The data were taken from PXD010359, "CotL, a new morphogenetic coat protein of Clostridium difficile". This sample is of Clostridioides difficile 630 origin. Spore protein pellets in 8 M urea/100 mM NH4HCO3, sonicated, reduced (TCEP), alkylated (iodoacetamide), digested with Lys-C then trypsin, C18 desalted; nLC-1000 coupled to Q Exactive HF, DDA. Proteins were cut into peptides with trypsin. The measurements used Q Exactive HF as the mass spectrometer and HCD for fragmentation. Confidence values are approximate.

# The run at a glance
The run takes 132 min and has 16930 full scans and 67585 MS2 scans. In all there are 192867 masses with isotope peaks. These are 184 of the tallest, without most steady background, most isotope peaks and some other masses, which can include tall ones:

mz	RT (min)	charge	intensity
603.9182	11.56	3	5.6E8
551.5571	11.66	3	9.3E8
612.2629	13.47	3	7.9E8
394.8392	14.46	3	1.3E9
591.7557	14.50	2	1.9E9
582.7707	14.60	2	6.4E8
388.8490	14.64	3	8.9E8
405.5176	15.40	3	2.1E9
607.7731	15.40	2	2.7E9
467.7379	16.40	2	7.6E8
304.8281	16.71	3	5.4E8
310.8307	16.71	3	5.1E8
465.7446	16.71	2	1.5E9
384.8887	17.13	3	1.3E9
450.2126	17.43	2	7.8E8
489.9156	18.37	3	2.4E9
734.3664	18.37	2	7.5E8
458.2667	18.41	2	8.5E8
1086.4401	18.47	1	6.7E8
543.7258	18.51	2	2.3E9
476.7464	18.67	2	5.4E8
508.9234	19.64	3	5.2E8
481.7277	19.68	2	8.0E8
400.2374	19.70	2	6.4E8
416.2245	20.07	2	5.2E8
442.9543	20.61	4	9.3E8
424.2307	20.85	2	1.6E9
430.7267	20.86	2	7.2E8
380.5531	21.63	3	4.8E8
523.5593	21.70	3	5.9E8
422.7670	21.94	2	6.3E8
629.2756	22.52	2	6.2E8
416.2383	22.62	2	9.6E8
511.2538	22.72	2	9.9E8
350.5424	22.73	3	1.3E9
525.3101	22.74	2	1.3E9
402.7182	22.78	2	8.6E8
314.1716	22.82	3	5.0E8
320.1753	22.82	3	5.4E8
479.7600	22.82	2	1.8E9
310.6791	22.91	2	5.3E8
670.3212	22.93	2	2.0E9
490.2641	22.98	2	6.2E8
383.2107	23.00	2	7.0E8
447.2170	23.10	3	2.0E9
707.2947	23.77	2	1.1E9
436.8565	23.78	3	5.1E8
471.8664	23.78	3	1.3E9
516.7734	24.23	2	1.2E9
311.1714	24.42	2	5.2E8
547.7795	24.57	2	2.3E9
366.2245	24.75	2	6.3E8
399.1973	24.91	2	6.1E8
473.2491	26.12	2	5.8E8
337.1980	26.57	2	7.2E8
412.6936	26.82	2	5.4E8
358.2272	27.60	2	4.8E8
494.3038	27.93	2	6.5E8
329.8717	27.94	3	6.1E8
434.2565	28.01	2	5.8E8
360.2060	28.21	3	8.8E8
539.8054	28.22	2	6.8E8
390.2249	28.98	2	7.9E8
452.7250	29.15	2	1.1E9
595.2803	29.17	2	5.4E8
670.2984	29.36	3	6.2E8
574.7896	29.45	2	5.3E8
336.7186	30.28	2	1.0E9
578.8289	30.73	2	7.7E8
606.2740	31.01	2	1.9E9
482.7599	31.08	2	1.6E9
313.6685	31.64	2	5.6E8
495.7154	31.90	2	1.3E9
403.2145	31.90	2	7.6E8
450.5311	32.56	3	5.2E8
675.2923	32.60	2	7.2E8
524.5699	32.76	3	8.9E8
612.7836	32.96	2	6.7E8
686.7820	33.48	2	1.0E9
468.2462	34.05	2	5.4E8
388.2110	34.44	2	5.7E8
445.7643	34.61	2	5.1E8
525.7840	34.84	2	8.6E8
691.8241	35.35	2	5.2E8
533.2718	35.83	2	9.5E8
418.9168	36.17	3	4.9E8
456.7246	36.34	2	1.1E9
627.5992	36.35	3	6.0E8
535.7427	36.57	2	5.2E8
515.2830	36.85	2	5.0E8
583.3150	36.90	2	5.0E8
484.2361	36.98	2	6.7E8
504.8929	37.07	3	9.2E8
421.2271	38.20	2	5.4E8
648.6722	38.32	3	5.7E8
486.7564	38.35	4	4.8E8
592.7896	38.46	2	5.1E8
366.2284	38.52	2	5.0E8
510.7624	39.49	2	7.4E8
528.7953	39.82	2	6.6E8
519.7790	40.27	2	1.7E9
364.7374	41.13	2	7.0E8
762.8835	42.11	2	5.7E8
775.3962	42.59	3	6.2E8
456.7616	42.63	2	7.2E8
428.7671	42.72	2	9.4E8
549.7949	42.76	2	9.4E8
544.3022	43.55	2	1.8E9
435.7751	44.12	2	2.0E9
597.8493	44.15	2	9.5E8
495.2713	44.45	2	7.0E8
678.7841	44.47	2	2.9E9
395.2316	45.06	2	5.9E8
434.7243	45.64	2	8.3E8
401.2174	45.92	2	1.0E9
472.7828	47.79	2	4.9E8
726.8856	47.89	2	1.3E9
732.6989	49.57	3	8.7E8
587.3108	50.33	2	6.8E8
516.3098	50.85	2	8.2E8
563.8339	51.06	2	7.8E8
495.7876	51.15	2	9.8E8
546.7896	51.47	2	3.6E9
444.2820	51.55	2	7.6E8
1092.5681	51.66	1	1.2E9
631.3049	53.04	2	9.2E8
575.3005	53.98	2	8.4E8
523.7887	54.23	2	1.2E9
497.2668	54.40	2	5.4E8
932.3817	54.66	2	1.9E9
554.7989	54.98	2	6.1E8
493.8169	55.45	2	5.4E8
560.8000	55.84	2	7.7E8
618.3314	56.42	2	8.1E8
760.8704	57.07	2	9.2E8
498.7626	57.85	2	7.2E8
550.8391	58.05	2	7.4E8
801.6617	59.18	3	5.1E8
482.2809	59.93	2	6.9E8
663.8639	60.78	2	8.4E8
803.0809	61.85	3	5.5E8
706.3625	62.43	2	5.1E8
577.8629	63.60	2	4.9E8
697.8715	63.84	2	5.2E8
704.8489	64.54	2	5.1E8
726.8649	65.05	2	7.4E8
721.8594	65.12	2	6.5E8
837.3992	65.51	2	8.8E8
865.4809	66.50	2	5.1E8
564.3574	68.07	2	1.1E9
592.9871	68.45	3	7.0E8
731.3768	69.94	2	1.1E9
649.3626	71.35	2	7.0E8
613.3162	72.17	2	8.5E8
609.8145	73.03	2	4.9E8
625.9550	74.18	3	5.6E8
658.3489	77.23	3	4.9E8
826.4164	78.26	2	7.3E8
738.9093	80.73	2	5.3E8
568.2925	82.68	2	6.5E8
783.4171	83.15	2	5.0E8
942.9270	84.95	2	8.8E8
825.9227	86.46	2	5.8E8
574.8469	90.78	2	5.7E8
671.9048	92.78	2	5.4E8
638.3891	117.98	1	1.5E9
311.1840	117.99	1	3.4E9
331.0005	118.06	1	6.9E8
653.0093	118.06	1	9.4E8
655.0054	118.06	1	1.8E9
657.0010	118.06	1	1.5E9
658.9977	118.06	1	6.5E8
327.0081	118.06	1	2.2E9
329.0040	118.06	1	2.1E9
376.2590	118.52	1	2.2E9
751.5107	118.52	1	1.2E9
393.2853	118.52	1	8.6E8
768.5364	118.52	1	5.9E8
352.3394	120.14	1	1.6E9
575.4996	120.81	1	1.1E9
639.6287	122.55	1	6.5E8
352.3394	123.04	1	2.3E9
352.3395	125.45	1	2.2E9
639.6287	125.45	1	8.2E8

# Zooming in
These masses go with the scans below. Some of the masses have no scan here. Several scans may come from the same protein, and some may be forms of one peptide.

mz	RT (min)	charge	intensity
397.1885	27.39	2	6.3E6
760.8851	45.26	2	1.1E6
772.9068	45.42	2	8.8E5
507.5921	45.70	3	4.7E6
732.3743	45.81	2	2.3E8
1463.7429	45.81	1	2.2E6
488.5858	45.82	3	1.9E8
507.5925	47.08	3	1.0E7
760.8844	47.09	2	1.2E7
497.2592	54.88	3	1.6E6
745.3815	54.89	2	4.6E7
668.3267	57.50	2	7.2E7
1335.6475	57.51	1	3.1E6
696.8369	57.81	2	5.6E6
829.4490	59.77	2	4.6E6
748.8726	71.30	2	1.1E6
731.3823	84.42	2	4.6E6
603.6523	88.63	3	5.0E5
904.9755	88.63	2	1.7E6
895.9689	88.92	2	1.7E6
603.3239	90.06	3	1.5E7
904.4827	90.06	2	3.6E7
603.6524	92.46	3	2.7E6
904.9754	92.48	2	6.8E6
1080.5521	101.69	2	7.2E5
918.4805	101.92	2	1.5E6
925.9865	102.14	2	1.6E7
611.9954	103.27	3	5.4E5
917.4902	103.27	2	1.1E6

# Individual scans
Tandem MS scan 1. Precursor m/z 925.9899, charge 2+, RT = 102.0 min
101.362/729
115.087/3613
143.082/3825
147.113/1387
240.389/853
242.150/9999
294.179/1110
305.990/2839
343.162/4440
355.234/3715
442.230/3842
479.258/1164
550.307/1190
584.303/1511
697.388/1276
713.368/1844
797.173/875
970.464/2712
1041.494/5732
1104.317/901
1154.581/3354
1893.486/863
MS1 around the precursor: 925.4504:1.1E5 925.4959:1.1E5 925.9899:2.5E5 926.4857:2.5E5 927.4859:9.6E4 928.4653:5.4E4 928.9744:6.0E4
Peptide call: [+43.0058]-VVINDLLAEQYANAFK
Probability correct: 0.90
Matched peaks:
115.087,a1
143.082,b1
147.113,y1
242.150,b2
294.179,y2
343.162,int(IND)
355.234,b3
442.230,int(VIND)
479.258,y4
550.307,y5
584.303,b5
697.388,b6
713.368,y6
970.464,y8
1041.494,y9
1154.581,y10

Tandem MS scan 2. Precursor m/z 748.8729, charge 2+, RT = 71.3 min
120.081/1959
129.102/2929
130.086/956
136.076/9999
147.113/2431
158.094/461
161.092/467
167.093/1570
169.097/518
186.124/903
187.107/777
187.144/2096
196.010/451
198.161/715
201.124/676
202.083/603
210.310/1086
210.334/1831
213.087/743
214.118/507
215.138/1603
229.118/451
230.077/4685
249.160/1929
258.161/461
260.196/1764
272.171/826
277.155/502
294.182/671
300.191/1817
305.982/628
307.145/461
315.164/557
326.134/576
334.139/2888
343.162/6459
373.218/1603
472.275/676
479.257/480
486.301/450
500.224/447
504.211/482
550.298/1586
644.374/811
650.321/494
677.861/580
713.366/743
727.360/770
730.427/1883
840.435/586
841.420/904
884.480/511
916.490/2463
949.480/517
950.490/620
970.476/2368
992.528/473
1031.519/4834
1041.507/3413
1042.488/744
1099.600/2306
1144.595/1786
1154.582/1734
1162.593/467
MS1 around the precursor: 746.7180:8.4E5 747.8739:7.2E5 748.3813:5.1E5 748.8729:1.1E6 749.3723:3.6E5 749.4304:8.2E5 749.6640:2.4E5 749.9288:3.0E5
Compared with scan 1, the neutral mass is about 354.23 Da lighter. The peaks in common include scan 1's y1, y2, y4, y5, y6, y8, y9 and y10. Shifted by that mass: scan 1's b6 to 343.162 (b3 here).
Peptide call: NDLLAEQYANAFK
Probability correct: 0.99
Matched peaks:
120.081,imm(F)
129.102,y1-H2O
130.086,y1-NH3
136.076,imm(Y)
147.113,y1
201.124,int(DL-CO)
202.083,a2
229.118,int(DL)
230.077,b2
277.155,y2-NH3
294.182,y2
315.164,a3
326.134,b3-NH3
343.162,b3
479.257,y4
550.298,y5
713.366,y6
841.420,y7
970.476,y8
1041.507,y9
1154.582,y10

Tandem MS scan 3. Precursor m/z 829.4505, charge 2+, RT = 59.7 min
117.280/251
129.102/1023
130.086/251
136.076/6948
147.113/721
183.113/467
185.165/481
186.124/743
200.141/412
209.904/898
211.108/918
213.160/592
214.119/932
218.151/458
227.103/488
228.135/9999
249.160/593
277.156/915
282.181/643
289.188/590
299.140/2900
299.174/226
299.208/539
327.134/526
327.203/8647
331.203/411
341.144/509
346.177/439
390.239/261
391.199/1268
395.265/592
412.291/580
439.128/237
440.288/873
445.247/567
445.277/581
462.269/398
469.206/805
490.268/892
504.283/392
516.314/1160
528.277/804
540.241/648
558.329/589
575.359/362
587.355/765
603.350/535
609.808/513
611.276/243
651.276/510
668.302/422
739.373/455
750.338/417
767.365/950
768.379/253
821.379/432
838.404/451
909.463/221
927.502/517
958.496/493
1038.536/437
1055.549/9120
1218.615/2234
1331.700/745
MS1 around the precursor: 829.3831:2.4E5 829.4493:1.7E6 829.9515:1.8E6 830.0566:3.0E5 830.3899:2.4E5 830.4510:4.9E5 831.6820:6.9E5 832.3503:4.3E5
Peptide call: LNVLYPENQAAGVAAK
Probability correct: 0.99
Matched peaks:
129.102,y1-H2O
130.086,y1-NH3
136.076,imm(Y)
147.113,y1
185.165,int(VL-CO)
186.124,int(NV-CO)
200.141,a2
211.108,b2-NH3
213.160,int(VL)
214.119,int(NV)
218.151,y2
227.103,int(PE)
228.135,b2
249.160,int(LY-CO)
277.156,int(LY)
289.188,y3
299.174,int(AAGV)
299.208,a3
327.203,b3
341.144,int(PEN)
412.291,a4
440.288,b4
445.277,y5
469.206,int(PENQ)
490.268,int(NVLY)
516.314,y6
528.277,y11++
540.241,int(PENQA)
575.359,a5
587.355,y7
603.350,b5
609.808,y12++
611.276,int(PENQAA)
958.496,y10
1055.549,y11
1218.615,y12
1331.700,y13

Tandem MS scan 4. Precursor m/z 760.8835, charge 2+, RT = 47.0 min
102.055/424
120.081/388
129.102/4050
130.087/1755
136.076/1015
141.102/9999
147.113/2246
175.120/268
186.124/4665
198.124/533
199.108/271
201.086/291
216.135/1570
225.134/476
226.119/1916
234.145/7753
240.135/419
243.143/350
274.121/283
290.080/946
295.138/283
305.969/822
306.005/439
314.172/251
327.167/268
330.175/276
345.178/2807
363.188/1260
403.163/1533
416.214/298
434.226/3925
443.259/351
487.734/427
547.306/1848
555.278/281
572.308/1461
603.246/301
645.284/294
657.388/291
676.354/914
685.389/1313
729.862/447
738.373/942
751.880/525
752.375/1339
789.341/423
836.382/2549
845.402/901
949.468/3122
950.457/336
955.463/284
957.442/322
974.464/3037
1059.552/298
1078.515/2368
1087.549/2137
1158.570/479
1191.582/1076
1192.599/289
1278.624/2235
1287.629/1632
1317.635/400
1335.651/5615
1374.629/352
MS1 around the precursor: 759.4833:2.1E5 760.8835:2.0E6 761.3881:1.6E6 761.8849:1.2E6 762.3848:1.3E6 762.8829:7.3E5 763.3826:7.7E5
Peptide call: K[+57.0215]GSLELC[+57.0215]EIAESK
Probability correct: 0.55
Not ruled out: [+57.0215]-KGSLELC[+57.0215]EIAESK [0.30]
Matched peaks under the best match:
102.055,imm(E)
129.102,y1-H2O
130.087,y1-NH3
147.113,y1
201.086,int(AE)
216.135,y2-H2O
225.134,b2-H2O
226.119,b2-NH3
234.145,y2
243.143,b2
274.121,int(LC[+57.0215])
290.080,int(C[+57.0215]E)
314.172,int(EIA)
330.175,b3
345.178,y3-H2O
363.188,y3
403.163,int(ELC[+57.0215])
416.214,y4-H2O
434.226,y4
443.259,b4
487.734,b8++
547.306,y5
555.278,b5-NH3
572.308,b5
676.354,y6
685.389,b6
751.880,prec-H2O++
752.375,prec-NH3++
836.382,y7
949.468,y8
957.442,b8-NH3
974.464,b8
1059.552,a9
1078.515,y9
1087.549,b9
1158.570,b10
1191.582,y10
1278.624,y11
1287.629,b11
1317.635,y12-H2O
1335.651,y12

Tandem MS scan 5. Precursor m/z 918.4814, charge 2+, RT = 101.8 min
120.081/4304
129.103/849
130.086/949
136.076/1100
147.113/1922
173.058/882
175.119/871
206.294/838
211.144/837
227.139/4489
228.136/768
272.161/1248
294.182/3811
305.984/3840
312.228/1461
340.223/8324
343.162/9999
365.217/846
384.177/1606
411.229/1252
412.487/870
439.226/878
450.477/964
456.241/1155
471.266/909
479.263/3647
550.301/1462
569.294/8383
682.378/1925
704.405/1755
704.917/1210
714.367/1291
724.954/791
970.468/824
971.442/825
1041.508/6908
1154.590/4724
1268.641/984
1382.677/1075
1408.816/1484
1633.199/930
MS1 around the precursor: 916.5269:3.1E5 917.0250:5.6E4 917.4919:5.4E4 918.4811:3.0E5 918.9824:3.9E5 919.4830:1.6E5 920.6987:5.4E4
Against scan 1, this peptide measures about 15.02 Da lighter. Recurring here: scan 1's y1, y2, y4, y5, y8, y9 and y10. Shifted by that mass: scan 1's b2 to 227.139, b3 to 340.223, b5 to 569.294, b6 to 682.378.
Peptide call: [+27.9949]-VVINDLLAEQYANAFK
Probability correct: 0.90
Matched peaks:
120.081,imm(F)
129.103,y1-H2O
130.086,y1-NH3
136.076,imm(Y)
147.113,y1
227.139,b2
228.136,int(IN)
294.182,y2
312.228,a3
340.223,b3
343.162,int(IND)
365.217,y3
479.263,y4
550.301,y5
569.294,b5
682.378,b6
970.468,y8
1041.508,y9
1154.590,y10
1268.641,b11-H2O

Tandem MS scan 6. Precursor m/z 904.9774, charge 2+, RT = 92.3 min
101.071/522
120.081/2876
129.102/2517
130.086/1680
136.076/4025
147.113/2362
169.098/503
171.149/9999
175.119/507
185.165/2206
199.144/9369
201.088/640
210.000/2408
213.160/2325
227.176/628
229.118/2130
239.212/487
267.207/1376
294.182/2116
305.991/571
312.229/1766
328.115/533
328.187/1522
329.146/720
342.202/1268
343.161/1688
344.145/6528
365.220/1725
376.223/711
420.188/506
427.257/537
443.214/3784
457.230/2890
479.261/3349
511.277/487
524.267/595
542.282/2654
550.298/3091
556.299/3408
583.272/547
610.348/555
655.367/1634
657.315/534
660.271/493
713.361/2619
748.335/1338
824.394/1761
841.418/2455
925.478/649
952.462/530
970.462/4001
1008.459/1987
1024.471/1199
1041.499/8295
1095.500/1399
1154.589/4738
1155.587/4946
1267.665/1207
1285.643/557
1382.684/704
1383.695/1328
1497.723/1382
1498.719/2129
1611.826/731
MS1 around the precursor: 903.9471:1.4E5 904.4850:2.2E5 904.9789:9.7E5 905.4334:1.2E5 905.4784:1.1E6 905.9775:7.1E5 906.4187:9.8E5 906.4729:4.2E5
Compared with scan 5, this peptide measures about 27.01 Da lighter. Recurring here: that scan's y1, y2, y3, y4, y5, y8, y9 and y10. Moved by the same mass: that scan's b5 to 542.282, b6 to 655.367.
Peptide call: VVIN[+0.9840]DLLAEQYANAFK
Probability correct: 0.99
Matched peaks:
101.071,imm(Q)
120.081,imm(F)
129.102,y1-H2O
130.086,y1-NH3
136.076,imm(Y)
147.113,y1
171.149,a2
185.165,int(VI-CO)
199.144,b2
201.088,int(AE)
213.160,int(VI)
227.176,int(LL)
229.118,int(IN[+0.9840])
294.182,y2
312.229,b3
328.187,int(VIN[+0.9840])
329.146,int(AEQ)
342.202,int(DLL)
344.145,int(IN[+0.9840]D)
365.220,y3
420.188,int(YANA)
427.257,b4
443.214,int(VIN[+0.9840]D)
457.230,int(IN[+0.9840]DL)
479.261,y4
524.267,b5-H2O
542.282,b5
550.298,y5
655.367,b6
713.361,y6
824.394,y7-NH3
841.418,y7
952.462,y8-H2O
970.462,y8
1024.471,y9-NH3
1041.499,y9
1154.589,y10
1155.587,y10 iso1
1267.665,y11
1382.684,y12
1497.723,y13
1498.719,y13 iso1

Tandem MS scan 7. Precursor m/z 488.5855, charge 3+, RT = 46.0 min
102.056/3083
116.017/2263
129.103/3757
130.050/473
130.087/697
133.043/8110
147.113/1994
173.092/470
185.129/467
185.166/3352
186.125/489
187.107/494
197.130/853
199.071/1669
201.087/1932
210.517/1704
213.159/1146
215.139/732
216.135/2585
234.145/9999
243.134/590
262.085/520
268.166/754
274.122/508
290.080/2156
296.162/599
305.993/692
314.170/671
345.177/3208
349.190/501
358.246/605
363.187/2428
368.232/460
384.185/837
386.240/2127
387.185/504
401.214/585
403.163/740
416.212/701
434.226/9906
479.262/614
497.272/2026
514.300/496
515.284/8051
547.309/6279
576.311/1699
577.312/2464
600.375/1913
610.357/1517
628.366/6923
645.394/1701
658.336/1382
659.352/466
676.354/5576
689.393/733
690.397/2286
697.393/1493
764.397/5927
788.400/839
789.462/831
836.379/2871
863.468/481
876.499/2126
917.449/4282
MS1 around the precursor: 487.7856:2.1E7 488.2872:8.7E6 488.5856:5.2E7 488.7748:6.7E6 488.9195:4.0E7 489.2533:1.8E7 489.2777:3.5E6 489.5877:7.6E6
Peptide call: KGSLELC[+57.0215]EIAESK
Probability correct: 0.99
Matched peaks:
102.056,imm(E)
129.103,y1-H2O
130.087,y1-NH3
133.043,imm(C(cam))
147.113,y1
173.092,y3-H2O++
185.129,int(IA)
186.125,b2
201.087,int(AE)
215.139,int(LE-CO)
216.135,y2-H2O
234.145,y2
243.134,int(LE)
262.085,int(C[+57.0215]E-CO)
274.122,int(LC[+57.0215])
290.080,int(C[+57.0215]E)
296.162,int(EIA-H2O)
314.170,int(EIA)
345.177,y3-H2O
358.246,a4
363.187,y3
368.232,b4-H2O
386.240,b4
387.185,int(GSLE)
403.163,int(ELC[+57.0215])
416.212,y4-H2O
434.226,y4
497.272,b5-H2O
515.284,b5
547.309,y5
600.375,a6
610.357,b6-H2O
628.366,b6
658.336,y6-H2O
676.354,y6
788.400,b7
836.379,y7
917.449,b8

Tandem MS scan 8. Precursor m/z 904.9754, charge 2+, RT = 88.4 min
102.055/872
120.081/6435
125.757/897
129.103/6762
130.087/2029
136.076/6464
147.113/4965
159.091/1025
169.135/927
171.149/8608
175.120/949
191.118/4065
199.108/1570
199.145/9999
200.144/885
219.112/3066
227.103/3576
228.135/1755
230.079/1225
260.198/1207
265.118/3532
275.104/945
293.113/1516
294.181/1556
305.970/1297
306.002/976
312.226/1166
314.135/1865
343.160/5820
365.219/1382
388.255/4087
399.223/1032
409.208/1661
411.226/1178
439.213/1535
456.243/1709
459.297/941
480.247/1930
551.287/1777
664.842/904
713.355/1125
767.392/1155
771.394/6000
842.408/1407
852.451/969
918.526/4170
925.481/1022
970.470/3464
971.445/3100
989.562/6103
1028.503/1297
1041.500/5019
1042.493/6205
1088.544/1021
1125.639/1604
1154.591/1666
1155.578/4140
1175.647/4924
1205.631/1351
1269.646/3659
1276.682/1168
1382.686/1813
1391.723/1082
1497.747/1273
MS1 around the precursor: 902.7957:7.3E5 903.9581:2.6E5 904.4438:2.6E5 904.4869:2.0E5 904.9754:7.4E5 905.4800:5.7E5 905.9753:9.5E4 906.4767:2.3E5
Same precursor as scan 6, but 4 min earlier. A modification may sit on another residue here, which would move the fragments between the two sites. Recurring here: that scan's b2, b3, y1, y2, y3 and y13.
Peptide call: VVINDLLAEQYAN[+0.9840]AFK
Probability correct: 0.99
Matched peaks:
102.055,imm(E)
120.081,imm(F)
129.103,y1-H2O
130.087,y1-NH3
136.076,imm(Y)
147.113,y1
171.149,a2
199.145,b2
294.181,y2
312.226,b3
343.160,int(IND)
365.219,y3
456.243,int(INDL)
480.247,y4
551.287,y5
842.408,y7
971.445,y8
1042.493,y9
1155.578,y10
1497.747,y13

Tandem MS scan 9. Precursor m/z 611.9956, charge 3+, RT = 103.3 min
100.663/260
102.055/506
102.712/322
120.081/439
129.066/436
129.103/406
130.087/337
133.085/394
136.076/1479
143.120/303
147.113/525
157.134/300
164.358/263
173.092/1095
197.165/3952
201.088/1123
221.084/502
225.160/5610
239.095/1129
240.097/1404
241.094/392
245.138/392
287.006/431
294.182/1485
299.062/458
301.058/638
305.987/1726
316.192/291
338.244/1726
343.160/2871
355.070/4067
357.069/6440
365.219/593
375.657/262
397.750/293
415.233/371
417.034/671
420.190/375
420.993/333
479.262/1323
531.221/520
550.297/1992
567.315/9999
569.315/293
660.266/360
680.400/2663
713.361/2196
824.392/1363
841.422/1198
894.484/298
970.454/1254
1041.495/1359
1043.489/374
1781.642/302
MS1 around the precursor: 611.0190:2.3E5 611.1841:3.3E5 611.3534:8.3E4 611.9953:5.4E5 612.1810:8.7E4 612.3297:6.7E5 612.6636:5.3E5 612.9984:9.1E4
Against scan 5, the neutral mass is about 1.98 Da lighter. Recurring here: scan 5's y1, y2, y3, y4, y5 and y9. Shifted by that mass: that scan's b2 to 225.160, b3 to 338.244, b5 to 567.315, b6 to 680.400.
Peptide call: [+26.0157]-VVINDLLAEQYANAFK
Probability correct: 0.90
Matched peaks:
102.055,imm(E)
120.081,imm(F)
129.103,y1-H2O
130.087,y1-NH3
136.076,imm(Y)
147.113,y1
173.092,int(AE-CO)
197.165,a2
201.088,int(AE)
225.160,b2
294.182,y2
338.244,b3
343.160,int(IND)
365.219,y3
420.190,int(YANA)
479.262,y4
550.297,y5
567.315,b5
680.400,b6
713.361,y6
824.392,y7-NH3
841.422,y7
1041.495,y9

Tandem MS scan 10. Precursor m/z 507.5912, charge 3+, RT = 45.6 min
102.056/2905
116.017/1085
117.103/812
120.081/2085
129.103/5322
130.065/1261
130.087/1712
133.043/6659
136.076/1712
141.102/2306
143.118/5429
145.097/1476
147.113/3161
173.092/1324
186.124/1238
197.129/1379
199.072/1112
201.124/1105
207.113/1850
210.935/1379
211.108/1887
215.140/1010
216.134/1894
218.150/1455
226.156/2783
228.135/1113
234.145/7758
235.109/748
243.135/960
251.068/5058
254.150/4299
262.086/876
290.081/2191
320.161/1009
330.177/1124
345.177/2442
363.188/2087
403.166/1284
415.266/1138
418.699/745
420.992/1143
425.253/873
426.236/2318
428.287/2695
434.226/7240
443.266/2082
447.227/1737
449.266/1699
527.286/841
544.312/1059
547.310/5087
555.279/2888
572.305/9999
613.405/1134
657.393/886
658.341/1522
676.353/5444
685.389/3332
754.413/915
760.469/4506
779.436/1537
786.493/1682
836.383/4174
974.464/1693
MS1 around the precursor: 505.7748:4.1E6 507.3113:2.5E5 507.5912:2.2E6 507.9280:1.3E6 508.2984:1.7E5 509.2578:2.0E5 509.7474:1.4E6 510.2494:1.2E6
Relative to scan 7, this peptide measures about 57.02 Da heavier. Shared peaks include that scan's y1, y2, y3, y4, y5, y6 and y7. Shifted by that mass: scan 7's b4 to 443.266, b5 to 572.305, b6 to 685.389, b8 to 974.464.
Peptide call: [+57.0215]-KGSLELC[+57.0215]EIAESK
Probability correct: 0.55
Not ruled out: K[+57.0215]GSLELC[+57.0215]EIAESK [0.20]
Matched peaks under the best match:
102.056,imm(E)
129.103,y1-H2O
130.087,y1-NH3
133.043,imm(C(cam))
147.113,y1
173.092,y3-H2O++
186.124,b1
201.124,int(SL)
215.140,int(LE-CO)
216.134,y2-H2O
234.145,y2
243.135,int(LE)
262.086,int(C[+57.0215]E-CO)
290.081,int(C[+57.0215]E)
330.177,b3
345.177,y3-H2O
363.188,y3
403.166,int(ELC[+57.0215])
415.266,a4
418.699,y7++
425.253,b4-H2O
426.236,b4-NH3
434.226,y4
443.266,b4
544.312,a5
547.310,y5
555.279,b5-NH3
572.305,b5
657.393,a6
658.341,y6-H2O
676.353,y6
685.389,b6
836.383,y7
974.464,b8

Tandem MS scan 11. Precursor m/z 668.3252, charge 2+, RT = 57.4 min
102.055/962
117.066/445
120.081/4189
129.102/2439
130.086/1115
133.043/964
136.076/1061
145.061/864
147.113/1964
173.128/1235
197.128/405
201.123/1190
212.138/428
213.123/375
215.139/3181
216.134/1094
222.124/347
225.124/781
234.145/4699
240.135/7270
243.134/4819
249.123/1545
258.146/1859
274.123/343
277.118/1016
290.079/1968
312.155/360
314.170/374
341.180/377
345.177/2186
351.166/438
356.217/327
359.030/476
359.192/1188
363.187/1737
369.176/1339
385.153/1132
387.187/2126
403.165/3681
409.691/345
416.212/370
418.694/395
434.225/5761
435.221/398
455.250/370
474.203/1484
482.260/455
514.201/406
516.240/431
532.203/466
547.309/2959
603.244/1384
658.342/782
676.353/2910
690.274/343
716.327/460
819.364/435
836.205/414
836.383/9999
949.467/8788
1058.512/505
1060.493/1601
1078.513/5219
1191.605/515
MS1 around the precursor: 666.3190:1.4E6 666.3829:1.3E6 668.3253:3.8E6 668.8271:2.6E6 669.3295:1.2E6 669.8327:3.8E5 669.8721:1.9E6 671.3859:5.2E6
Relative to scan 7, the neutral mass is about 128.10 Da lighter. Recurring here: scan 7's y1, y2, y3, y4, y5, y6 and y7. Shifted by that mass: that scan's b4 to 258.146 (b3 here), b5 to 387.187 (b4 here).
Peptide call: GSLELC[+57.0215]EIAESK
Probability correct: 0.99
Matched peaks:
102.055,imm(E)
117.066,a2
129.102,y1-H2O
130.086,y1-NH3
133.043,imm(C(cam))
145.061,b2
147.113,y1
173.128,int(SL-CO)
201.123,int(SL)
215.139,int(LE-CO)
216.134,y2-H2O
225.124,int(LE-H2O)
234.145,y2
240.135,b3-H2O
243.134,int(LE)
258.146,b3
274.123,int(LC[+57.0215])
290.079,int(C[+57.0215]E)
314.170,int(EIA)
345.177,y3-H2O
356.217,int(LEL)
359.192,a4
363.187,y3
369.176,b4-H2O
385.153,int(ELC[+57.0215]-H2O)
387.187,b4
403.165,int(ELC[+57.0215])
409.691,y7-H2O++
416.212,y4-H2O
418.694,y7++
434.225,y4
474.203,int(C[+57.0215]EIA)
482.260,b5-H2O
547.309,y5
658.342,y6-H2O
676.353,y6
819.364,y7-NH3
836.383,y7
949.467,y8
1060.493,y9-H2O
1078.513,y9
1191.605,y10

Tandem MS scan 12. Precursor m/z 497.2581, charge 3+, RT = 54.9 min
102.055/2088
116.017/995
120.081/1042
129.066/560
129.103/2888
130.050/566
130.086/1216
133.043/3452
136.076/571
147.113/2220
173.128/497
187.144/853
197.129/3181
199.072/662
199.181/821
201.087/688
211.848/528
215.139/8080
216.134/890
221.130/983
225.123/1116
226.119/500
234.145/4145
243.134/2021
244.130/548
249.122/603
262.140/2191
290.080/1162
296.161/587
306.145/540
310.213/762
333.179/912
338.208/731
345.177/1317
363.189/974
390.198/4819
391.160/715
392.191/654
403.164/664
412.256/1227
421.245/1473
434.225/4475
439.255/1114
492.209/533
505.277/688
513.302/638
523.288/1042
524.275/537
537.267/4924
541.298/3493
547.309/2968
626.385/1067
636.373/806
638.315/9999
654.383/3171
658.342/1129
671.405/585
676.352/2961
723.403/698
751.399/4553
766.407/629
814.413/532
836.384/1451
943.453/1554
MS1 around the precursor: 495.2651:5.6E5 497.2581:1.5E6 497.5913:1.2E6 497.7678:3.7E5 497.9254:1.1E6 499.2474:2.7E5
Against scan 7, the neutral mass is about 26.02 Da heavier. The peaks in common include that scan's y1, y2, y3, y4, y5, y6 and y7. Moved by the same mass: that scan's b4 to 412.256, b5 to 541.298, b6 to 654.383, b7 to 814.413, b8 to 943.453.
Peptide call: [+26.0157]-KGSLELC[+57.0215]EIAESK
Probability correct: 0.70
Matched peaks:
102.055,imm(E)
129.103,y1-H2O
130.086,y1-NH3
133.043,imm(C(cam))
147.113,y1
216.134,y2-H2O
234.145,y2
345.177,y3-H2O
363.189,y3
403.164,int(ELC[+57.0215])
412.256,b4
434.225,y4
513.302,a5
523.288,b5-H2O
524.275,b5-NH3
541.298,b5
547.309,y5
626.385,a6
636.373,b6-H2O
654.383,b6
658.342,y6-H2O
676.352,y6
814.413,b7
836.384,y7
943.453,b8

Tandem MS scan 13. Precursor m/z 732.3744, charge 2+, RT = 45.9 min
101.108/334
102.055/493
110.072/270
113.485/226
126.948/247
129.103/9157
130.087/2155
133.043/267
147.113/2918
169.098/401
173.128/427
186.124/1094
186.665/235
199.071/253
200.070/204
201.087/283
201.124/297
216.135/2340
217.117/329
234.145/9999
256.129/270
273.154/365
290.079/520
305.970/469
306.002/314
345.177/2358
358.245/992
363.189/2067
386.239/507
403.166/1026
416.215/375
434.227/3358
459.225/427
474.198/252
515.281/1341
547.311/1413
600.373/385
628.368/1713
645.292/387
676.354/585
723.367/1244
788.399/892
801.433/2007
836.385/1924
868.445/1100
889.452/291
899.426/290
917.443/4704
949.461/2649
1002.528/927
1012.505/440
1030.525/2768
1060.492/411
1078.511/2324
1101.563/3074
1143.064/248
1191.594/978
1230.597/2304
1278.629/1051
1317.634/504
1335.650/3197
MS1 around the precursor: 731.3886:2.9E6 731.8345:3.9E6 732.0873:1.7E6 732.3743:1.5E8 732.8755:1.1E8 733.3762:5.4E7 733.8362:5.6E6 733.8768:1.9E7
Same neutral mass as scan 7, in a different charge state and at about the same time. Recurring here: scan 7's b8, y1, y2, y3, y4, y5, y6 and y7.
Peptide call: KGSLELC[+57.0215]EIAESK
Probability correct: 0.99
Matched peaks:
101.108,a1
102.055,imm(E)
129.103,y1-H2O
130.087,y1-NH3
133.043,imm(C(cam))
147.113,y1
169.098,b2-NH3
173.128,int(SL-CO)
186.124,b2
201.087,int(AE)
201.124,int(SL)
216.135,y2-H2O
217.117,y2-NH3
234.145,y2
256.129,b3-NH3
273.154,b3
290.079,int(C[+57.0215]E)
345.177,y3-H2O
358.245,a4
363.189,y3
386.239,b4
403.166,int(ELC[+57.0215])
416.215,y4-H2O
434.227,y4
459.225,b8++
515.281,b5
547.311,y5
600.373,a6
628.368,b6
676.354,y6
723.367,prec-H2O++
788.399,b7
836.385,y7
889.452,a8
899.426,b8-H2O
917.443,b8
949.461,y8
1002.528,a9
1030.525,b9
1060.492,y9-H2O
1078.511,y9
1101.563,b10
1191.594,y10
1230.597,b11
1278.629,y11
1317.634,b12
1335.650,y12

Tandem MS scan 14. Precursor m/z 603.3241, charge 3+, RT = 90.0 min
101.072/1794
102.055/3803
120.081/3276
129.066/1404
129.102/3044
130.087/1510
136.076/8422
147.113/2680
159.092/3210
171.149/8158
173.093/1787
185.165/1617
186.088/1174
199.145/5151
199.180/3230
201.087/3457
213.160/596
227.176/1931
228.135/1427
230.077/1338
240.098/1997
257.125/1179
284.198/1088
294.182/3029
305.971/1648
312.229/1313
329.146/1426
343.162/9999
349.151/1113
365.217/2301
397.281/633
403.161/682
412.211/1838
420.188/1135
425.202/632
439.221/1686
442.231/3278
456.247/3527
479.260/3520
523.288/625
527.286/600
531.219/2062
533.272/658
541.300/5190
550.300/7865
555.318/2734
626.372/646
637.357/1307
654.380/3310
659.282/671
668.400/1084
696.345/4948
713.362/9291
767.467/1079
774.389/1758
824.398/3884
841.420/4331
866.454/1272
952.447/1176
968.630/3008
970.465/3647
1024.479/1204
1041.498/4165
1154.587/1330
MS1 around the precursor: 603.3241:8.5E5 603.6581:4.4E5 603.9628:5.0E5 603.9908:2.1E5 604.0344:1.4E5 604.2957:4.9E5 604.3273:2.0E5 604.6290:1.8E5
Compared with scan 8, this peptide measures about 0.99 Da lighter. Shared peaks include scan 8's b2, b3, y1, y2 and y3. Moved by the same mass: that scan's y4 to 479.260, y5 to 550.300, y7 to 841.420, y8 to 970.465, y9 to 1041.498.
Peptide call: VVINDLLAEQYANAFK
Probability correct: 0.99
Matched peaks:
101.072,imm(Q)
102.055,imm(E)
120.081,imm(F)
129.102,y1-H2O
130.087,y1-NH3
136.076,imm(Y)
147.113,y1
171.149,a2
173.093,int(AE-CO)
185.165,int(VI-CO)
186.088,int(AN)
199.145,b2
199.180,int(LL-CO)
201.087,int(AE)
213.160,int(VI)
227.176,int(LL)
228.135,int(IN)
230.077,int(ND)
257.125,int(ANA)
294.182,y2
312.229,b3
329.146,int(AEQ)
343.162,int(IND)
349.151,int(YAN)
365.217,y3
420.188,int(YANA)
442.231,int(VIND)
456.247,int(INDL)
479.260,y4
523.288,b5-H2O
533.272,y5-NH3
541.300,b5
550.300,y5
637.357,b6-NH3
654.380,b6
696.345,y6-NH3
713.362,y6
767.467,b7
824.398,y7-NH3
841.420,y7
952.447,y8-H2O
970.465,y8
1024.479,y9-NH3
1041.498,y9
1154.587,y10

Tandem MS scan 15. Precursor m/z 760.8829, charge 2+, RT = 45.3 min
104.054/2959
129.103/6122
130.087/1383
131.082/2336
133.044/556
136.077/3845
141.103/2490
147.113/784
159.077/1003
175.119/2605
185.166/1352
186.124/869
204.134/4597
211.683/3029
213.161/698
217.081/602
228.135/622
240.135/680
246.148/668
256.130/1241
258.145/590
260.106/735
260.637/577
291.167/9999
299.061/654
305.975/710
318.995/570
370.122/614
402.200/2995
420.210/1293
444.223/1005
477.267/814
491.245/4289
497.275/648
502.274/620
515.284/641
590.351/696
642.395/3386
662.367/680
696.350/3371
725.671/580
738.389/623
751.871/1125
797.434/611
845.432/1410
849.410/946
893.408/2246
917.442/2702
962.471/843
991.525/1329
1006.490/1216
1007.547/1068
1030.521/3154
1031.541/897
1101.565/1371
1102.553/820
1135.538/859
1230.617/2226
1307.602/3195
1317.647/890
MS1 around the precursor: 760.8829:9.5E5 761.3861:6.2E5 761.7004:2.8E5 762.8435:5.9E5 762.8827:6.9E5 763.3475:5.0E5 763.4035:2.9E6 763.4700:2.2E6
Relative to scan 7, the neutral mass is about 57.02 Da heavier. The peaks in common include scan 7's b2, b5 and b8. Moved by the same mass: that scan's y1 to 204.134, y2 to 291.167, y3 to 420.210, y4 to 491.245, y7 to 893.408.
Peptide call: KGSLELC[+57.0215]EIAESK[+57.0215]
Probability correct: 0.70
Matched peaks:
133.044,imm(C(cam))
186.124,b2
204.134,y1
217.081,int(ES)
240.135,int(GSL-H2O)
256.130,b3-NH3
258.145,int(GSL)
291.167,y2
402.200,y3-H2O
420.210,y3
491.245,y4
497.275,b5-H2O
515.284,b5
751.871,prec-H2O++
893.408,y7
917.442,b8
1006.490,y8
1030.521,b9
1101.565,b10
1135.538,y9
1230.617,b11
1317.647,b12

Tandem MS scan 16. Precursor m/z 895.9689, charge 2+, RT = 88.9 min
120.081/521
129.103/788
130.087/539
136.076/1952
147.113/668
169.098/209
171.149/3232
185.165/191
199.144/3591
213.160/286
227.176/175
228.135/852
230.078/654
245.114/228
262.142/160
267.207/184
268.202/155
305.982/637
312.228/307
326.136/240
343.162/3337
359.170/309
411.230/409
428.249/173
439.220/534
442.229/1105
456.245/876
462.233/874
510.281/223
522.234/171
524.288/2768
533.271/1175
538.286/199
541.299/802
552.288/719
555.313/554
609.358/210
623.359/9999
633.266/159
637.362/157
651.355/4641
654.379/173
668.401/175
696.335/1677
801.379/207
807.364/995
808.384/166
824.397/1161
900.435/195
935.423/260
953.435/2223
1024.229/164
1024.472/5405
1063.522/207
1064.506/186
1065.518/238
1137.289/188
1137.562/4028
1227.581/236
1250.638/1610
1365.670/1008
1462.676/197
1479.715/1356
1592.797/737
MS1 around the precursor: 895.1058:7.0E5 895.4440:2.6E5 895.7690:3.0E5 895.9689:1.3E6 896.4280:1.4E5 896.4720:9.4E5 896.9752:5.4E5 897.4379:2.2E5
Against scan 14, this peptide measures about 17.03 Da lighter. The peaks in common include that scan's b2, b3, b5, b6 and y1. Moved by the same mass: that scan's y4 to 462.233, y5 to 533.271, y6 to 696.335, y7 to 824.397, y8 to 953.435.
Peptide call: VVINDLLAEQYAN[-17.0265]AFK
Probability correct: 0.70
Matched peaks:
120.081,imm(F)
129.103,y1-H2O
130.087,y1-NH3
136.076,imm(Y)
147.113,y1
171.149,a2
185.165,int(VI-CO)
199.144,b2
213.160,int(VI)
227.176,int(LL)
228.135,int(IN)
230.078,int(ND)
312.228,b3
343.162,int(IND)
442.229,int(VIND)
456.245,int(INDL)
462.233,y4
533.271,y5
541.299,b5
637.362,b6-NH3
654.379,b6
696.335,y6
807.364,y7-NH3
824.397,y7
935.423,y8-H2O
953.435,y8
1024.472,y9
1137.562,y10
1250.638,y11
1365.670,y12
1462.676,y13-NH3
1479.715,y13
1592.797,y14

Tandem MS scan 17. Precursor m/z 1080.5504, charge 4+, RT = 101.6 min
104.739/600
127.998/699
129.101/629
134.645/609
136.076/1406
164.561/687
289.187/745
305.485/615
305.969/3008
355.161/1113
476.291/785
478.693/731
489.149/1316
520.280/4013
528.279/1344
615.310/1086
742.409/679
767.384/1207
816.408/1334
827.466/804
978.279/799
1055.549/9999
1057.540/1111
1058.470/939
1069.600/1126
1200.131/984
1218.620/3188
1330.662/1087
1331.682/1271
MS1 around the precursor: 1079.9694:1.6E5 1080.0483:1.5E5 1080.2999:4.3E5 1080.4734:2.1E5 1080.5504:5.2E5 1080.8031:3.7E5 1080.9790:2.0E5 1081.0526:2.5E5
Peptide call: AKEEGRPVGWSTSVFPQELAEVFDLNVLYPENQAAGVAAK with an M+2 precursor
Probability correct: 0.50
Not ruled out: AKEEGRPVGWSTSVFPQELAEVFDLN[+0.9840]VLYPENQAAGVAAK with an M+1 precursor [0.10]
Matched peaks under the best match:
129.101,y1-H2O
136.076,imm(Y)
289.187,y3
355.161,int(PQE)
528.279,y11++
816.408,b15++
1055.549,y11
1218.620,y12
1330.662,b24++
1331.682,y13

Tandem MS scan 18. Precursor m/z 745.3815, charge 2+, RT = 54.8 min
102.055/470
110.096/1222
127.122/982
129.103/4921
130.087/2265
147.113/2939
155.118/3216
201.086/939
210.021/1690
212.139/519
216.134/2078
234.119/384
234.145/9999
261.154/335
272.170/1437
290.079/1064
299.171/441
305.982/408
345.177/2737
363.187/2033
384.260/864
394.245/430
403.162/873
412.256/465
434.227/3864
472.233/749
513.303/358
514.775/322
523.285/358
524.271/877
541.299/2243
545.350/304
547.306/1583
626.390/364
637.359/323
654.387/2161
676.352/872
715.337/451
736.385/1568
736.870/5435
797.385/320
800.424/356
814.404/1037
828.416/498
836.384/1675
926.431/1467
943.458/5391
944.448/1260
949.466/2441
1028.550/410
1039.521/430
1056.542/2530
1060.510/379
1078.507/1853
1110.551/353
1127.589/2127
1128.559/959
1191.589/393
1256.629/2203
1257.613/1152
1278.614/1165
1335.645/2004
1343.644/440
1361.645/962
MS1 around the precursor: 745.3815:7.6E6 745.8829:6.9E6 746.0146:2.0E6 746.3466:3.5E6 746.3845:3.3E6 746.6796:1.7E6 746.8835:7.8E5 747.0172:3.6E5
Compared with scan 7, the neutral mass is about 26.01 Da heavier. Recurring here: scan 7's y1, y2, y3, y4, y5, y6 and y7. Moved by the same mass: that scan's b2 to 212.139, b4 to 412.256, b5 to 541.299, b6 to 654.387, b7 to 814.404.
Peptide call: [+26.0157]-KGSLELC[+57.0215]EIAESK
Probability correct: 0.90
Matched peaks:
102.055,imm(E)
127.122,a1
129.103,y1-H2O
130.087,y1-NH3
147.113,y1
155.118,b1
201.086,int(AE)
212.139,b2
216.134,y2-H2O
234.145,y2
290.079,int(C[+57.0215]E)
299.171,b3
345.177,y3-H2O
363.187,y3
384.260,a4
394.245,b4-H2O
403.162,int(ELC[+57.0215])
412.256,b4
434.227,y4
472.233,b8++
513.303,a5
523.285,b5-H2O
524.271,b5-NH3
541.299,b5
547.306,y5
626.390,a6
637.359,b6-NH3
654.387,b6
676.352,y6
736.385,prec-H2O++
736.870,prec-NH3++
797.385,b7-NH3
814.404,b7
836.384,y7
926.431,b8-NH3
943.458,b8
949.466,y8
1028.550,a9
1039.521,b9-NH3
1056.542,b9
1060.510,y9-H2O
1078.507,y9
1110.551,b10-NH3
1127.589,b10
1191.589,y10
1256.629,b11
1278.614,y11
1335.645,y12
1343.644,b12

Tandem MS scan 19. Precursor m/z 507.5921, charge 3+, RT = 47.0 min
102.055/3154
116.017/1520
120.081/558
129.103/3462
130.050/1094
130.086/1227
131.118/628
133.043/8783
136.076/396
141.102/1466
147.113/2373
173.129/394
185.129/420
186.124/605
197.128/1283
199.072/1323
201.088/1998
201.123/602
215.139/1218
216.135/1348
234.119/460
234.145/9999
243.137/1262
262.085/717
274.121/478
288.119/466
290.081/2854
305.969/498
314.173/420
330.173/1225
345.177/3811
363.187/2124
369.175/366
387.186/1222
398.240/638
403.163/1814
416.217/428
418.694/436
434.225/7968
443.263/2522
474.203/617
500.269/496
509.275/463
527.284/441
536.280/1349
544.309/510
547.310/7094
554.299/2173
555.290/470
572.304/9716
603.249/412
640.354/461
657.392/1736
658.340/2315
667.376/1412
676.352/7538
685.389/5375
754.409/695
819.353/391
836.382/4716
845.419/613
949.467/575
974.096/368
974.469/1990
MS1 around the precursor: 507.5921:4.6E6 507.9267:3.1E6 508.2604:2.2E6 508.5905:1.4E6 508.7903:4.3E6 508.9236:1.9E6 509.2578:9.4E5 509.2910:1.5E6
Compared with scan 7, the neutral mass is about 57.02 Da heavier. Shared peaks include scan 7's y1, y2, y3, y4, y5, y6 and y7. Moved by the same mass: scan 7's b4 to 443.263, b5 to 572.304, b6 to 685.389, b7 to 845.419, b8 to 974.469.
Peptide call: [+57.0215]-KGSLELC[+57.0215]EIAESK
Probability correct: 0.50
Not ruled out: K[+57.0215]GSLELC[+57.0215]EIAESK [0.20]
Matched peaks under the best match:
102.055,imm(E)
129.103,y1-H2O
130.086,y1-NH3
133.043,imm(C(cam))
147.113,y1
173.129,int(SL-CO)
185.129,int(IA)
186.124,b1
201.088,int(AE)
201.123,int(SL)
215.139,int(LE-CO)
216.135,y2-H2O
234.145,y2
243.137,int(LE)
262.085,int(C[+57.0215]E-CO)
274.121,int(LC[+57.0215])
288.119,int(AES)
290.081,int(C[+57.0215]E)
314.173,int(EIA)
345.177,y3-H2O
363.187,y3
387.186,int(GSLE)
403.163,int(ELC[+57.0215])
416.217,y4-H2O
418.694,y7++
434.225,y4
443.263,b4
474.203,int(C[+57.0215]EIA)
544.309,a5
547.310,y5
554.299,b5-H2O
572.304,b5
657.392,a6
658.340,y6-H2O
667.376,b6-H2O
676.352,y6
685.389,b6
819.353,y7-NH3
836.382,y7
845.419,b7
949.467,y8
974.469,b8

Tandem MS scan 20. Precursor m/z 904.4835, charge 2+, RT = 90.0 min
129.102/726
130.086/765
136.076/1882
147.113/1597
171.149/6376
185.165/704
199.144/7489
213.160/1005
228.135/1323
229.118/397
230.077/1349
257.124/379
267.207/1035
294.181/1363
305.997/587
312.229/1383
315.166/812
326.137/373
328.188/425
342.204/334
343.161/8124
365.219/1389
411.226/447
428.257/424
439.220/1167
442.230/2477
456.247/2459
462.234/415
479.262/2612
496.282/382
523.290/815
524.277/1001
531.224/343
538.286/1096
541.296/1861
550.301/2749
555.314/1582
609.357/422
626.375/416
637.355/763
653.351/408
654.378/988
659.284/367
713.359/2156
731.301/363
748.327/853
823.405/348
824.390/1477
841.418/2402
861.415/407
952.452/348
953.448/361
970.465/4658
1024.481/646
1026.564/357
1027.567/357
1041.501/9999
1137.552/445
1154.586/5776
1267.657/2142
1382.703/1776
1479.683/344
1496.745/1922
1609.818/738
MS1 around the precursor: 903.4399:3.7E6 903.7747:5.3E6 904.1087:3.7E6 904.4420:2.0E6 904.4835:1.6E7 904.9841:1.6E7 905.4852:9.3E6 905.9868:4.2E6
The same neutral mass as scan 14, in a different charge state and at about the same time. The peaks in common include scan 14's y3, y4, y5, y6, y7, y8, y9 and y10.
Peptide call: VVINDLLAEQYANAFK
Probability correct: 0.99
Matched peaks:
129.102,y1-H2O
130.086,y1-NH3
136.076,imm(Y)
147.113,y1
171.149,a2
185.165,int(VI-CO)
199.144,b2
213.160,int(VI)
228.135,int(IN)
229.118,int(DL)
230.077,int(ND)
257.124,int(ANA)
294.181,y2
312.229,b3
342.204,int(DLL)
343.161,int(IND)
365.219,y3
442.230,int(VIND)
456.247,int(INDL)
462.234,y4-NH3
479.262,y4
523.290,b5-H2O
524.277,b5-NH3
541.296,b5
550.301,y5
637.355,b6-NH3
654.378,b6
713.359,y6
824.390,y7-NH3
841.418,y7
952.452,y8-H2O
953.448,y8-NH3
970.465,y8
1024.481,y9-NH3
1041.501,y9
1137.552,y10-NH3
1154.586,y10
1267.657,y11
1382.703,y12
1496.745,y13
1609.818,y14

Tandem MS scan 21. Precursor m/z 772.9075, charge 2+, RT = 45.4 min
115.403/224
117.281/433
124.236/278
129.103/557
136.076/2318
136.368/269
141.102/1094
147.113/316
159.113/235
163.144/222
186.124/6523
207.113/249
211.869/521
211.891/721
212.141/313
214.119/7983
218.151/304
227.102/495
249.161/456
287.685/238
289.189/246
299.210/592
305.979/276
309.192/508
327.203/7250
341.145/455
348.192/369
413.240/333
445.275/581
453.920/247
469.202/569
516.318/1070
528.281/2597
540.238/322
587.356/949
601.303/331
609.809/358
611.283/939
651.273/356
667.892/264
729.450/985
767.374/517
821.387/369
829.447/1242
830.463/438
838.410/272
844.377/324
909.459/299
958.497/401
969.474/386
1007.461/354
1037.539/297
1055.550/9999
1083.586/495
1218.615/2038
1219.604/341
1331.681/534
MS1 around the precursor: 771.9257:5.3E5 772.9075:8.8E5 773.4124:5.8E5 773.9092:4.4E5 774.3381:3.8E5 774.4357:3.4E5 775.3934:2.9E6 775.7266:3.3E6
Compared with scan 3, the neutral mass is about 113.09 Da lighter. The peaks in common include that scan's y6, y7, y10, y11, y11++, y12, y12++ and y13. Shifted by that mass: that scan's b3 to 214.119 (b2 here), b4 to 327.203 (b3 here).
Peptide call: NVLYPENQAAGVAAK
Probability correct: 0.99
Matched peaks:
129.103,y1-H2O
136.076,imm(Y)
147.113,y1
186.124,a2
214.119,b2
218.151,y2
227.102,int(PE)
289.189,y3
299.210,a3
309.192,b3-H2O
327.203,b3
341.145,int(PEN)
445.275,y5
469.202,int(PENQ)
516.318,y6
528.281,y11++
540.238,int(PENQA)
587.356,y7
601.303,y12-NH3++
609.809,y12++
611.283,int(PENQAA)
829.447,y9
958.497,y10
1037.539,y11-H2O
1055.550,y11
1218.615,y12
1331.681,y13

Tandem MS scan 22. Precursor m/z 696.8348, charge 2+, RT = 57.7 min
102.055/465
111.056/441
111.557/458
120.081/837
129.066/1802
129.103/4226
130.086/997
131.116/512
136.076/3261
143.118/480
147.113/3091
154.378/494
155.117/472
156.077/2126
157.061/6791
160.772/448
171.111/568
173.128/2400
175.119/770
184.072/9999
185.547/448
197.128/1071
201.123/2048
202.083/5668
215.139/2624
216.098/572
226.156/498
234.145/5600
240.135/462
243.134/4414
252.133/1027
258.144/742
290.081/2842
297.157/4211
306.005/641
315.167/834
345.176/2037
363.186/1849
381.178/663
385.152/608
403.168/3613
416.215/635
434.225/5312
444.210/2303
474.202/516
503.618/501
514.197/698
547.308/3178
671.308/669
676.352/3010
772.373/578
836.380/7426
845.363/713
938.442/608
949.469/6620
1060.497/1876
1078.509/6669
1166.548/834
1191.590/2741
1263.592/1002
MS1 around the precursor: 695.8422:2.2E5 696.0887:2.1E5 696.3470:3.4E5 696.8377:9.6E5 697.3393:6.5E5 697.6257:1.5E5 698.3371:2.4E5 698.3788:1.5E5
Against scan 11, this peptide measures about 57.02 Da heavier. Recurring here: that scan's y3, y4, y5, y6, y7, y8, y9 and y10. Moved by the same mass: scan 11's b2 to 202.083, b3 to 315.167, b4 to 444.210.
Peptide call: [+57.0215]-GSLELC[+57.0215]EIAESK
Probability correct: 0.70
Matched peaks:
102.055,imm(E)
129.103,y1-H2O
130.086,y1-NH3
147.113,y1
173.128,int(SL-CO)
184.072,b2-H2O
201.123,int(SL)
202.083,b2
215.139,int(LE-CO)
234.145,y2
243.134,int(LE)
290.081,int(C[+57.0215]E)
297.157,b3-H2O
315.167,b3
345.176,y3-H2O
363.186,y3
416.215,y4-H2O
434.225,y4
444.210,b4
474.202,int(C[+57.0215]EIA)
547.308,y5
676.352,y6
836.380,y7
949.469,y8
1060.497,y9-H2O
1078.509,y9
1191.590,y10

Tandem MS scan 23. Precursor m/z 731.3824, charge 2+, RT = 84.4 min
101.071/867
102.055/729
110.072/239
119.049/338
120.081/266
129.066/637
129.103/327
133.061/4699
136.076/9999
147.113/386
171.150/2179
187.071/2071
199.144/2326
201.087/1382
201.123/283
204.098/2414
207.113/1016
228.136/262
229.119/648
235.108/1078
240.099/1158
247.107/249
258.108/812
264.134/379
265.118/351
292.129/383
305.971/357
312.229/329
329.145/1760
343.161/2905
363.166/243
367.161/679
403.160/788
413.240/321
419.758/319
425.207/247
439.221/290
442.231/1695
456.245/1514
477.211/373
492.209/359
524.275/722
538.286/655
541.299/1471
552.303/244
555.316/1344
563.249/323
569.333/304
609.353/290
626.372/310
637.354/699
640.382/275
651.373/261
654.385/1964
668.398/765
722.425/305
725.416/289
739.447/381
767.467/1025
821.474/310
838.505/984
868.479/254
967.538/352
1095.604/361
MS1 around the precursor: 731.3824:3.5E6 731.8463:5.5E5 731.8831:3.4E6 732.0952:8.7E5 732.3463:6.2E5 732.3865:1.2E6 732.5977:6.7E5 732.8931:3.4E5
Compared with scan 14, this peptide measures about 346.20 Da lighter. Recurring here: scan 14's b2, b3, b5, b6 and b7. Moved by the same mass: scan 14's y4 to 133.061 (y1 here), y5 to 204.098 (y2 here), y6 to 367.161 (y3 here).
Peptide call: VVINDLLAEQYAN
Probability correct: 0.99
Matched peaks:
101.071,imm(Q)
102.055,imm(E)
133.061,y1
136.076,imm(Y)
171.150,a2
187.071,y2-NH3
199.144,b2
201.087,int(AE)
201.123,int(DL-CO)
204.098,y2
207.113,int(YA-CO)
228.136,int(IN)
229.119,int(DL)
235.108,int(YA)
240.099,int(EQ-H2O)
258.108,int(EQ)
264.134,int(QY-CO)
292.129,int(QY)
312.229,b3
329.145,int(AEQ)
343.161,int(IND)
363.166,int(QYA)
367.161,y3
413.240,int(DLLA)
442.231,int(VIND)
456.245,int(INDL)
477.211,y4-H2O
492.209,int(AEQY)
524.275,b5-NH3
541.299,b5
637.354,b6-NH3
654.385,b6
767.467,b7
821.474,b8-NH3
838.505,b8
1095.604,b10

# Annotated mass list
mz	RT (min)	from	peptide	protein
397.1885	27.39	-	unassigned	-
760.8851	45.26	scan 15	KGSLELC[+57.0215]EIAESK[+57.0215] (uncertain)	hadB, if the peptide is right
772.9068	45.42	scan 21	NVLYPENQAAGVAAK	hadB
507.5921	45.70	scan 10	[+57.0215]-KGSLELC[+57.0215]EIAESK (uncertain)	hadB, if the peptide is right
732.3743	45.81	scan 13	KGSLELC[+57.0215]EIAESK	hadB
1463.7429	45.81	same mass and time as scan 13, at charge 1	KGSLELC[+57.0215]EIAESK	hadB
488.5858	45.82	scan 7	KGSLELC[+57.0215]EIAESK	hadB
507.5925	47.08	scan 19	[+57.0215]-KGSLELC[+57.0215]EIAESK (uncertain)	hadB, if the peptide is right
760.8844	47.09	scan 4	K[+57.0215]GSLELC[+57.0215]EIAESK (site uncertain)	hadB
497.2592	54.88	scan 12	[+26.0157]-KGSLELC[+57.0215]EIAESK (uncertain)	hadB, if the peptide is right
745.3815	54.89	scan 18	[+26.0157]-KGSLELC[+57.0215]EIAESK	hadB
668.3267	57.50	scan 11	GSLELC[+57.0215]EIAESK	hadB
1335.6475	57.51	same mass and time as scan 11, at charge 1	GSLELC[+57.0215]EIAESK	hadB
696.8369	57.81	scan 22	[+57.0215]-GSLELC[+57.0215]EIAESK (uncertain)	hadB, if the peptide is right
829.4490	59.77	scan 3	LNVLYPENQAAGVAAK	hadB
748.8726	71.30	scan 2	NDLLAEQYANAFK	hadB
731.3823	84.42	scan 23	VVINDLLAEQYAN	hadB
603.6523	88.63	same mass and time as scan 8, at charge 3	VVINDLLAEQYAN[+0.9840]AFK	hadB
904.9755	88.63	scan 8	VVINDLLAEQYAN[+0.9840]AFK	hadB
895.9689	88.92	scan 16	VVINDLLAEQYAN[-17.0265]AFK (uncertain)	hadB, if the peptide is right
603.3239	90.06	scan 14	VVINDLLAEQYANAFK	hadB
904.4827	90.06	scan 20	VVINDLLAEQYANAFK	hadB
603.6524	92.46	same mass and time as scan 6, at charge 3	VVIN[+0.9840]DLLAEQYANAFK	hadB
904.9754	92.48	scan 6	VVIN[+0.9840]DLLAEQYANAFK	hadB
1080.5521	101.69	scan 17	AKEEGRPVGWSTSVFPQELAEVFDLNVLYPENQAAGVAAK with an M+2 precursor (only a guess)	hadB, if the peptide is right
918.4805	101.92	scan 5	[+27.9949]-VVINDLLAEQYANAFK	hadB
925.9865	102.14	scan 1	[+43.0058]-VVINDLLAEQYANAFK	hadB
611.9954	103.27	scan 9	[+26.0157]-VVINDLLAEQYANAFK	hadB
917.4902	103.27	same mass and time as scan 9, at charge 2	[+26.0157]-VVINDLLAEQYANAFK	hadB

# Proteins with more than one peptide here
- Scans 1, 2, 3, 4, 5, 6, 7, 8, 9, 11, 13, 14, 18, 20, 21 and 23: 7 peptides of (R)-2-hydroxyisocaproyl-CoA dehydratase alpha subunit (hadB, Q5U924). These scans cover residues 9-24 and 49-77 of its 408 residues. Scans 10, 12, 15, 16, 17, 19 and 22 may belong here too.